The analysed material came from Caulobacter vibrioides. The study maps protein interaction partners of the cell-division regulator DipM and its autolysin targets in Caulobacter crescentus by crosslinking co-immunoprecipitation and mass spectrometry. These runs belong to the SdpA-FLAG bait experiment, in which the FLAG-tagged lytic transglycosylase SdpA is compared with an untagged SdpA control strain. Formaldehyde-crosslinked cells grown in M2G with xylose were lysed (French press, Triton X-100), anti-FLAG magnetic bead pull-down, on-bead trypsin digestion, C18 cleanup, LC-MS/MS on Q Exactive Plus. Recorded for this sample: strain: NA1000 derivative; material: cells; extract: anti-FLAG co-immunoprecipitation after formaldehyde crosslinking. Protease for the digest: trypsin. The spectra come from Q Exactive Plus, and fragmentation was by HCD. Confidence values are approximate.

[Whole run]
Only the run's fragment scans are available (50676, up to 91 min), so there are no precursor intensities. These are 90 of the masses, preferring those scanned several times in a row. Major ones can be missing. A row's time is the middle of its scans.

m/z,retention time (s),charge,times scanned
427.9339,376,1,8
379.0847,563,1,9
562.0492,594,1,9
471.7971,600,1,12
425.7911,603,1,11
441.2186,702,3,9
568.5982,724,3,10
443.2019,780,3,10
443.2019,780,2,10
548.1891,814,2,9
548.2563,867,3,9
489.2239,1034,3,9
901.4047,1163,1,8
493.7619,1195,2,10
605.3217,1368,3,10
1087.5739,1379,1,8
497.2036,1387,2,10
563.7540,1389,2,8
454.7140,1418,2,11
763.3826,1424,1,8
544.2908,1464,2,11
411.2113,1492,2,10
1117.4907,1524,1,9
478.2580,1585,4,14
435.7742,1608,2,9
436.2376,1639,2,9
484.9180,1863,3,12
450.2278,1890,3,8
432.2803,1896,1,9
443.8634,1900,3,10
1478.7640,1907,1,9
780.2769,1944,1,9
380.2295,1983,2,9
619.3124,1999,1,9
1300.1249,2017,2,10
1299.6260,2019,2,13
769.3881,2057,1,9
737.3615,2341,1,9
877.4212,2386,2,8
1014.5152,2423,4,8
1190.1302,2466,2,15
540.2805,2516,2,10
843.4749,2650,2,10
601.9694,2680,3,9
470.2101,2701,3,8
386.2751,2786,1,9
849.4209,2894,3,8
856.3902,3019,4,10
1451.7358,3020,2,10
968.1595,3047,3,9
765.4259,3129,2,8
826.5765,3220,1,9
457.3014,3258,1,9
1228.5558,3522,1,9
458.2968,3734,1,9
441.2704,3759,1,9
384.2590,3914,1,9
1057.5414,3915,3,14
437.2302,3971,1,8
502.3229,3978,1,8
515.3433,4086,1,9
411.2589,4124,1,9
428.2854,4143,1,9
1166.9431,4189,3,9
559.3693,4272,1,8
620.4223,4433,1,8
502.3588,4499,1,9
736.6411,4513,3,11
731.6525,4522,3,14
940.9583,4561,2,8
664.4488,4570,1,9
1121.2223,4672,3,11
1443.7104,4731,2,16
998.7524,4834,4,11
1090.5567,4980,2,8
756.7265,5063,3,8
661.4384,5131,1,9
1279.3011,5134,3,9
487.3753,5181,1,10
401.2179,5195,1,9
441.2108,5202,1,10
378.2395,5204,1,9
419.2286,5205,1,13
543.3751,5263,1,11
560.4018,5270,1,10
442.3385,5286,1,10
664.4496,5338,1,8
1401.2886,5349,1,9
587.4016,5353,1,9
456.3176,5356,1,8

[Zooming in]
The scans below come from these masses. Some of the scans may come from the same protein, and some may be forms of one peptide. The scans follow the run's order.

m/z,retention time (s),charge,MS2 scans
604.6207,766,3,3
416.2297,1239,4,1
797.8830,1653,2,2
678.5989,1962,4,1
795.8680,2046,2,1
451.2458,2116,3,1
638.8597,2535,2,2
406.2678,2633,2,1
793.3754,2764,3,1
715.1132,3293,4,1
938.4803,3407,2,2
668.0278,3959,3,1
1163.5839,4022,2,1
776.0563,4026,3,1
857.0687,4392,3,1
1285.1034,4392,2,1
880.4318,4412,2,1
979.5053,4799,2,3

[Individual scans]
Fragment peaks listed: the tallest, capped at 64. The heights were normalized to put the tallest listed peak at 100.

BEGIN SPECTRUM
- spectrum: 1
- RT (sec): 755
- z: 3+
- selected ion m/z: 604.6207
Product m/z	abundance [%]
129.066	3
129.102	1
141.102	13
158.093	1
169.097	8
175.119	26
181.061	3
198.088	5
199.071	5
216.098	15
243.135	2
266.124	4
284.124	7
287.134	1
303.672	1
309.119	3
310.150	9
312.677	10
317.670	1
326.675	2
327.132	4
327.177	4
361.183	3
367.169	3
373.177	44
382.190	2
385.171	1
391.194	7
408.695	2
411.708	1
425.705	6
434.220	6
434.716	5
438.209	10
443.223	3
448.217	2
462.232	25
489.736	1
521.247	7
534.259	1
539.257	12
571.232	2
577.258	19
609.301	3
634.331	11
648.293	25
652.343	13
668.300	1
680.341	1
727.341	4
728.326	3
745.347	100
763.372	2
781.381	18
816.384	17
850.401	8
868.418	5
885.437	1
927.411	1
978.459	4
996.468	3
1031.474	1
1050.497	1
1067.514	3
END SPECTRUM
Peak annotations:
141.102: int AP-CO
158.093: y1-NH3
169.097: int AP
175.119: y1
198.088: int SQ-H2O
216.098: int SQ
243.135: int IE
266.124: int HQ
284.124: int PAD
287.134: int SQA
310.150: b3
317.670: b6-H2O++
326.675: b6++
361.183: y3
367.169: int HQT
373.177: y7++
382.190: b7-H2O++
385.171: int PADT
391.194: b7++
408.695: y8++
425.705: b8-H2O++
434.716: b8++
438.209: b4
462.232: y4
489.736: b9-H2O++
521.247: b5-H2O
534.259: b10++
539.257: b5
571.232: int PADTAD
577.258: y5
609.301: b12-H2O++
634.331: b6-H2O
648.293: y6
652.343: b6
727.341: y7-H2O
728.326: y7-NH3
745.347: y7
763.372: b7-H2O
781.381: b7
816.384: y8
850.401: b8-H2O
868.418: b8
927.411: y9-NH3
978.459: b9-H2O
996.468: b9
1031.474: y10
1067.514: b10
Peptide matches:
1. TAHQTIESQAPADTADR 99%

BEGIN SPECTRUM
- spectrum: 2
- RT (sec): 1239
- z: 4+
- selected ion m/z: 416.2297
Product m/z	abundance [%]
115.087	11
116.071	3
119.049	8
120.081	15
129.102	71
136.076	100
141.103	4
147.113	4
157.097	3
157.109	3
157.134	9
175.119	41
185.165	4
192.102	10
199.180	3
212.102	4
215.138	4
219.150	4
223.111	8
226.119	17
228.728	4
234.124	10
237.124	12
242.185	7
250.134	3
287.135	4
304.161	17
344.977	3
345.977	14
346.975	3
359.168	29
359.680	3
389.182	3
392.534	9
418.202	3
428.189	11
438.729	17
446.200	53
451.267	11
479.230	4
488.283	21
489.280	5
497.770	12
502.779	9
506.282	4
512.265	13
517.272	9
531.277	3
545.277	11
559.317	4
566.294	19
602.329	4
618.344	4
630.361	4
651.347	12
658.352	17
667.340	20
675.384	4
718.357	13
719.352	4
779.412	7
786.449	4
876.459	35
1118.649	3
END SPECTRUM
Peak annotations:
136.076: imm Y
157.109: y1-H2O
175.119: y1
226.119: int PQ
242.185: int IK
287.135: y2-NH3
304.161: y2
359.168: b3
389.182: int PQY
418.202: a4
428.189: b4-H2O
438.729: y7++
446.200: b4
488.283: y4
497.770: b9-NH3++
502.779: y8++
506.282: b9++
559.317: y9++
630.361: a6
651.347: y5
658.352: b6
779.412: y6
786.449: b7
876.459: y7
Peptide matches:
1. RSDSVIKPQYAIER 99%

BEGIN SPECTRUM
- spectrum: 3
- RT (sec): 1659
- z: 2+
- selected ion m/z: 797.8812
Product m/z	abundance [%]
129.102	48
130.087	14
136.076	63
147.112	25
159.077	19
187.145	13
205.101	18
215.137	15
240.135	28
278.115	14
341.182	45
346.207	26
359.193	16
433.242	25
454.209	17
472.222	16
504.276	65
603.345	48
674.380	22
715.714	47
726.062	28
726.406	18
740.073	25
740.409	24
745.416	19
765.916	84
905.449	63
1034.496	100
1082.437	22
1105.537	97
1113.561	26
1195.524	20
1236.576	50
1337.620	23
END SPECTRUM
Peak annotations:
129.102: y1-H2O
130.087: y1-NH3
147.112: y1
159.077: b2
240.135: b3-H2O
341.182: b4-H2O
346.207: y4
359.193: b4
433.242: y5
472.222: b5-H2O
504.276: y6
603.345: y7
674.380: y8
745.416: y9
905.449: y10
1034.496: y11
1105.537: y12
1236.576: y13
1337.620: y14
Peptide matches:
1. ASVTMAEC(cam)AAVASGAAK 99%

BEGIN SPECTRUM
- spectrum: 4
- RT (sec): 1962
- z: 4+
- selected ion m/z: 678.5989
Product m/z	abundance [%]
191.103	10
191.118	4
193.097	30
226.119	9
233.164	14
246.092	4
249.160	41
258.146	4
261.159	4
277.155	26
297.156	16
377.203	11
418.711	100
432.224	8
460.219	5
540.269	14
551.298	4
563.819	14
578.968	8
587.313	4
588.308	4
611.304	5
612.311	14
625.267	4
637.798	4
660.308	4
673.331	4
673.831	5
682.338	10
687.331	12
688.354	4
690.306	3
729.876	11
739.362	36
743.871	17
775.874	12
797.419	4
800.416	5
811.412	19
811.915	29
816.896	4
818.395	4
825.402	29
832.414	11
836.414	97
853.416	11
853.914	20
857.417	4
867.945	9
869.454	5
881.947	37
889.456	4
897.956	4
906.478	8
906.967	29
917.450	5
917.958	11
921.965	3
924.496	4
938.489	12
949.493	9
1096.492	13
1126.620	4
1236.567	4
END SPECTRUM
Peak annotations:
226.119: int PGA
249.160: a2
258.146: y2-H2O
277.155: b2
297.156: int PGAA
377.203: y3
418.711: y8++
460.219: int PGAAY
540.269: y4
588.308: b17+++
611.304: y5
673.831: b13-H2O++
682.338: y6
739.362: y7
775.874: b15++
816.896: b16-NH3++
818.395: y8-H2O
825.402: b16++
836.414: y8
857.417: b8
881.947: b17++
938.489: b18++
949.493: y9
1236.567: b12
Peptide matches:
1. IYLGTHGDNGAHKADVILPGAAYTEK 90%

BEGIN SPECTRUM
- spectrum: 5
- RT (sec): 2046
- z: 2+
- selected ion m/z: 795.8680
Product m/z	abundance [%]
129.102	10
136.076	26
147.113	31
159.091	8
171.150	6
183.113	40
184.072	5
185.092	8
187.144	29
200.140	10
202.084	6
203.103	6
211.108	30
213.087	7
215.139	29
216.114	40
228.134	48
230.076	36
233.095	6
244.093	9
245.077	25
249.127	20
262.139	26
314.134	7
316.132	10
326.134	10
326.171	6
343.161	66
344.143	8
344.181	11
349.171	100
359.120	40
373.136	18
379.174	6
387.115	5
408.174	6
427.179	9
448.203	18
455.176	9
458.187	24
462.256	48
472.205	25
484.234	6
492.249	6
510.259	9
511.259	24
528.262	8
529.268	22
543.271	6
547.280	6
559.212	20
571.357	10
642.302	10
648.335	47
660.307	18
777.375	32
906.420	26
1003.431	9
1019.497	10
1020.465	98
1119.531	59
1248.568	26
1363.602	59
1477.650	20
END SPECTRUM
Peak annotations:
129.102: y1-H2O
147.113: y1
159.091: imm W
200.140: a2
202.084: int ND-CO
211.108: b2-NH3
228.134: b2
230.076: int ND
244.093: int NE
245.077: int DE
262.139: y2
316.132: int EW
326.134: b3-NH3
343.161: b3
344.143: int DEV
349.171: y3
359.120: int NDE
373.136: int NEE
455.176: b4-NH3
458.187: int NDEV
462.256: y4
472.205: b4
559.212: int NEEW
648.335: y5
777.375: y6
906.420: y7
1003.431: y8-NH3
1020.465: y8
1119.531: y9
1248.568: y10
1363.602: y11
1477.650: y12
Peptide matches:
1. INDEVNEEWISDK 99%

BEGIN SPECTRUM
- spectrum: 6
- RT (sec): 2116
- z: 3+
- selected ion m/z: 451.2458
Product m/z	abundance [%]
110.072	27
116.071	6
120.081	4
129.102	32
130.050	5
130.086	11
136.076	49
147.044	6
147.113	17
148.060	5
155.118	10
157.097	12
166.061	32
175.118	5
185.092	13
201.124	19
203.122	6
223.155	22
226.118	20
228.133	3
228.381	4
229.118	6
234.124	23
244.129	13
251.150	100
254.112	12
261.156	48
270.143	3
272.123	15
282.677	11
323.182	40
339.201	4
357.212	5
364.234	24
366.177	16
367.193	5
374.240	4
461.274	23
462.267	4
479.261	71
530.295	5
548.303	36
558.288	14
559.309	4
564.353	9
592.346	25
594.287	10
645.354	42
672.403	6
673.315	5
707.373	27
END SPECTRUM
Peak annotations:
110.072: imm H
129.102: y1-H2O
130.086: y1-NH3
147.113: y1
157.097: int PS-CO
185.092: int PS
201.124: int SI
223.155: a2
228.133: int IN
229.118: int ID
244.129: y2-NH3
251.150: b2
254.112: int PSS-H2O
261.156: y2
272.123: int PSS
323.182: y6++
357.212: y3-NH3
364.234: b3
366.177: int HID
374.240: y3
461.274: y4
479.261: b4
530.295: y5-H2O
548.303: y5
564.353: a5
592.346: b5
645.354: y6
707.373: b6
Peptide matches:
1. IHIDIDPSSINK 99%

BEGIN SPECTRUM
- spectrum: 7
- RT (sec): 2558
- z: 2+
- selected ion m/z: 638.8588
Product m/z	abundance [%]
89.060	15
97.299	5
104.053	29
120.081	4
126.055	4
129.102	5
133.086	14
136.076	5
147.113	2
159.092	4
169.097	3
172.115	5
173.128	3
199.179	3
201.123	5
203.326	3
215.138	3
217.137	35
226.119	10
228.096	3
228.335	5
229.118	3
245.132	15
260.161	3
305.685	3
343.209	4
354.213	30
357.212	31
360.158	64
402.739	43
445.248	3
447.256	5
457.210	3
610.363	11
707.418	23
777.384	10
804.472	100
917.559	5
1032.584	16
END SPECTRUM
Peak annotations:
104.053: imm M
169.097: int PA
201.123: int ID-CO
217.137: a2
229.118: int ID
245.132: b2
305.685: y6++
343.209: y3
354.213: y7++
360.158: b3
402.739: y8++
610.363: y6
707.418: y7
804.472: y8
917.559: y9
1032.584: y10
Peptide matches:
1. MIDLPPPAVPAR 99%

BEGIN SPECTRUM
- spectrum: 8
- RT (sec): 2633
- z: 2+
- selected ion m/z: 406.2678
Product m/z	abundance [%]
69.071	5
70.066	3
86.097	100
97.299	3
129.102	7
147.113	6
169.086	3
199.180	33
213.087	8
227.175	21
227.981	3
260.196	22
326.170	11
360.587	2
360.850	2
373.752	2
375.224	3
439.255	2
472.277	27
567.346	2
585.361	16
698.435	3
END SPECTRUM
Peak annotations:
70.066: imm P
86.097: imm L/I
129.102: y1-H2O
147.113: y1
199.180: a2
213.087: int PD
227.175: b2
260.196: y2
326.170: int IPD
375.224: y3
439.255: int LIPD
472.277: y4
567.346: y5-H2O
585.361: y5
Peptide matches:
1. ILIPDLK 99%

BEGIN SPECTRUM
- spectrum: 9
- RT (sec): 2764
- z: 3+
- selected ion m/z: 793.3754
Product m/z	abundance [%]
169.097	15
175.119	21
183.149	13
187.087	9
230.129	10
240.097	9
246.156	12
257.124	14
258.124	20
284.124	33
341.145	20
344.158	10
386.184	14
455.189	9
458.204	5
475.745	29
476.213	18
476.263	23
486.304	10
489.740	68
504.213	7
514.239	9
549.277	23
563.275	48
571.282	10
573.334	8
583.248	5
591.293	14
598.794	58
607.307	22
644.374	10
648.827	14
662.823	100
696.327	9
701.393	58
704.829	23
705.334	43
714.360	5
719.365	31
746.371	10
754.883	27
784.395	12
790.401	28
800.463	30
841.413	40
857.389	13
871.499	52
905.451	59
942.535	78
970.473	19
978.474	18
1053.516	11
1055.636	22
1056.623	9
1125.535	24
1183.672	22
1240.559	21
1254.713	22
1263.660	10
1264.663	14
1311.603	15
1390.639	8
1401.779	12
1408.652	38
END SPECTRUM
Peak annotations:
175.119: y1
230.129: a2
246.156: y2
258.124: b2
284.124: int PAD
341.145: int PADG
344.158: int QQS
386.184: b3
476.263: y4
514.239: b4
563.275: y10++
591.293: y5
704.829: y13++
705.334: y6
857.389: b7
905.451: y8
970.473: b8
1125.535: y10
1240.559: y11
1311.603: y12
1390.639: y13-H2O
1408.652: y13
Peptide matches:
1. AWQQSQQLPADGYLSNDMVAR 99%
Probable co-eluting peptide: LRDADAAAGHFAQIAAVGASPITR (3+, m/z 793.75): y4 486.304, b5 571.282, y5 573.334, y6 644.374, y7 701.393, b8 784.395, y8 800.463, b9 841.413, y9 871.499, y10 942.535, b10 978.474, y12 1183.672, y13 1254.713, y14 1401.779

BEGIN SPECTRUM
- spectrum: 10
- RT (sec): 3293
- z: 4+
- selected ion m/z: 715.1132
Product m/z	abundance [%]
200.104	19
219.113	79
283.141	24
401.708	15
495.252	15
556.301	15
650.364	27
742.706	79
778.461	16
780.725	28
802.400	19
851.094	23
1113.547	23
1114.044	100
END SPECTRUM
Peak annotations:
200.104: int AQ
219.113: b2
556.301: y10++
650.364: y6
742.706: y19+++
778.461: y7
1113.547: y19++
Peptide matches:
1. AFAQTLPLNDRQDFEFADKGFLGTR 60%

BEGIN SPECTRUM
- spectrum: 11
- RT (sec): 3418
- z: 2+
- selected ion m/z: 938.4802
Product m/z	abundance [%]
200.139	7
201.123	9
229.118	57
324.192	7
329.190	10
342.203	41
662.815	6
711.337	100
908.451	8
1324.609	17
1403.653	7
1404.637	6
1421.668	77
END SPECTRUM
Peak annotations:
201.123: a2
229.118: b2
324.192: b3-H2O
329.190: y3
342.203: b3
662.815: y12++
711.337: y13++
908.451: y8
1324.609: y12
1403.653: y13-H2O
1404.637: y13-NH3
1421.668: y13
Peptide matches:
1. EVILPPGFDYSVTEGPR 90%

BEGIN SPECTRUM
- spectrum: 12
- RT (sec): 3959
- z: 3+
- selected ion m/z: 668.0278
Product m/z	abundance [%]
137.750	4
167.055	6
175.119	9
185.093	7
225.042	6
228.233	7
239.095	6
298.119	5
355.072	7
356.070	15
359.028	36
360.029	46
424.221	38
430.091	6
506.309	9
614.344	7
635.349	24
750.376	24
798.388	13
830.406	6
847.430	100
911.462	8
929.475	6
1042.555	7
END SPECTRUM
Peak annotations:
175.119: y1
298.119: b2-H2O
424.221: y7++
506.309: y4
635.349: y5
750.376: y6
830.406: y7-NH3
847.430: y7
911.462: b8-H2O
929.475: b8
1042.555: b9
Peptide matches:
1. EWGTDKVILIPDEFLAR 90%

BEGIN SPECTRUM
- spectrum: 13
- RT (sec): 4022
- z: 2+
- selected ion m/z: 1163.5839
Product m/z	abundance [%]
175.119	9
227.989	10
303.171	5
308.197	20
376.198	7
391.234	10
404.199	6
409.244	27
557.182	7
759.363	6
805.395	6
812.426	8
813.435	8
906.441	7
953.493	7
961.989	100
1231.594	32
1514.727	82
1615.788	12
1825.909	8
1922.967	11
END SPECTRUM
Peak annotations:
175.119: y1
308.197: int PPI
376.198: a5
404.199: b5
409.244: int PPIT
805.395: y7
812.426: b9
813.435: b9 M+1
906.441: y8
953.493: y17-NH3++
961.989: y17++
1231.594: y11
1514.727: y13
1615.788: y14
1825.909: y16
1922.967: y17
Peptide matches:
1. FAGGAPPITPWPVETPLSMSDR 90%

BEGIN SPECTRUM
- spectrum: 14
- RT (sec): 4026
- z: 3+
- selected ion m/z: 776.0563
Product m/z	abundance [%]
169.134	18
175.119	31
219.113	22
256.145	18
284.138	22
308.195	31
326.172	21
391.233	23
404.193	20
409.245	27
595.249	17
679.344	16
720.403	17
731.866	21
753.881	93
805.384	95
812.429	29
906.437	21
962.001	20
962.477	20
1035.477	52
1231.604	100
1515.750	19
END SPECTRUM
Same neutral mass as scan 13, at another charge and at about the same time. Shared peaks include scan 13's b5, b9, y1, y7, y8, y11 and y17++.
Peak annotations:
175.119: y1
219.113: b2
256.145: int PW-CO
284.138: int PW
308.195: int PPI
326.172: int PVE
404.193: b5
409.245: int PPIT
595.249: y5
805.384: y7
812.429: b9
906.437: y8
962.001: y17++
1035.477: y9
1231.604: y11
Peptide matches:
1. FAGGAPPITPWPVETPLSMSDR 90%

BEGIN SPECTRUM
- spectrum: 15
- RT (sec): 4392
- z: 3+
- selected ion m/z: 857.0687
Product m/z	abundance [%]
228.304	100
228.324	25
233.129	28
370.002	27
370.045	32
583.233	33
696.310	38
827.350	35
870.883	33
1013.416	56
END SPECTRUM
Peak annotations:
583.233: b5
696.310: b6
827.350: b7
1013.416: b9
Peptide matches:
1. AHNEMIMGEVEDIGNVIGEDGAGLV 60%

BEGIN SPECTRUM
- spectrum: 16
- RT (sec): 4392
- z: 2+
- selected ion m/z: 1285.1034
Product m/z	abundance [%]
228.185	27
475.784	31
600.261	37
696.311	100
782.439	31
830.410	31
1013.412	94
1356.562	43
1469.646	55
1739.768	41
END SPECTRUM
Peak annotations:
696.311: b6
830.410: y9
1013.412: b9
1356.562: b12
1469.646: b13
1739.768: b16
Peptide matches:
1. AHNEMIMGEVEDIGNVIGEDGAGLV 60%

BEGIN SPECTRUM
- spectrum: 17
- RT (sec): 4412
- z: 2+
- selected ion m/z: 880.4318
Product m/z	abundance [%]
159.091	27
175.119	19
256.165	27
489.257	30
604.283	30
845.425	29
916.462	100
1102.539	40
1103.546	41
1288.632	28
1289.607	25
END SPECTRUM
Peak annotations:
159.091: imm W
175.119: y1
256.165: b3
489.257: y3
604.283: y4
845.425: y6
916.462: y7
1102.539: y8
1103.546: y8 M+1
1288.632: y9
Peptide matches:
1. AALTDWWAQIDQWR 99%

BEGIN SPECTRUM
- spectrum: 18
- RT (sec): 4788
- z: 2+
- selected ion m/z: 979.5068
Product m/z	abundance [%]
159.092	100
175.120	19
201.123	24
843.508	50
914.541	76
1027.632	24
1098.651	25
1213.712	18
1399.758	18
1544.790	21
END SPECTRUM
Peak annotations:
159.092: imm W
175.120: y1
201.123: a2
843.508: y8
914.541: y9
1027.632: y10
1098.651: y11
1213.712: y12
1399.758: y14
Peptide matches:
1. DIWGSDADALASAANLLVR 90%

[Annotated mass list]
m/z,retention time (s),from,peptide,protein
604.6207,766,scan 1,TAHQTIESQAPADTADR,Acetolactate synthase (A0A0H3CA17)
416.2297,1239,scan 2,RSDSVIKPQYAIER,Acetolactate synthase (A0A0H3CA17)
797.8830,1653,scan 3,ASVTMAEC(cam)AAVASGAAK,nuoG
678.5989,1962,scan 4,IYLGTHGDNGAHKADVILPGAAYTEK,nuoG
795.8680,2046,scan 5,INDEVNEEWISDK,nuoG
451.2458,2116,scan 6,IHIDIDPSSINK,Acetolactate synthase (A0A0H3CA17)
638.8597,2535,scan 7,MIDLPPPAVPAR,nadA
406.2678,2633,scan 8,ILIPDLK,nadA
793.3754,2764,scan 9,AWQQSQQLPADGYLSNDMVAR,Membrane-bound lytic murein transglycosylase B (A0A0H3CBK3)
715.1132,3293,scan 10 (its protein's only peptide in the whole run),AFAQTLPLNDRQDFEFADKGFLGTR (uncertain),"Alkyl sulfatase (A0A0H3C9V8), if the peptide is right (rests on one peptide)"
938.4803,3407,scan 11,EVILPPGFDYSVTEGPR,Membrane-bound lytic murein transglycosylase B (A0A0H3CBK3)
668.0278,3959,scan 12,EWGTDKVILIPDEFLAR,nadA
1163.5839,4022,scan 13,FAGGAPPITPWPVETPLSMSDR,Membrane-bound lytic murein transglycosylase B (A0A0H3CBK3)
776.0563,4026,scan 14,FAGGAPPITPWPVETPLSMSDR,Membrane-bound lytic murein transglycosylase B (A0A0H3CBK3)
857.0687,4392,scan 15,AHNEMIMGEVEDIGNVIGEDGAGLV (uncertain),"Acetolactate synthase (A0A0H3CA17), if the peptide is right"
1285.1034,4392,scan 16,AHNEMIMGEVEDIGNVIGEDGAGLV (uncertain),"Acetolactate synthase (A0A0H3CA17), if the peptide is right"
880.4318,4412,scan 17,AALTDWWAQIDQWR,Acetolactate synthase (A0A0H3CA17)
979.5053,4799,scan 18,DIWGSDADALASAANLLVR,Membrane-bound lytic murein transglycosylase B (A0A0H3CBK3)

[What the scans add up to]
- Scans 1, 2, 6 and 17: 4 peptides of Acetolactate synthase (CCNA_02185, A0A0H3CA17). These scans cover residues 2-18, 318-329, 362-375 and 384-397 of its 601 residues. Scans 15 and 16 may belong here too.
- Scans 3, 4 and 5: 3 peptides of NADH-quinone oxidoreductase (nuoG, A0A0H3C8S6). These scans cover residues 248-260, 534-559 and 666-682 of its 686 residues.
- Scans 7, 8 and 12: 3 peptides of Quinolinate synthase (nadA, B8H2F3). These scans cover residues 118-124, 183-199 and 341-352 of its 367 residues.
- Scans 9, 11, 13, 14 and 18: 4 peptides of Membrane-bound lytic murein transglycosylase B (CCNA_03431, A0A0H3CBK3). These scans cover residues 236-254, 266-282, 352-373 and 404-424 of its 433 residues.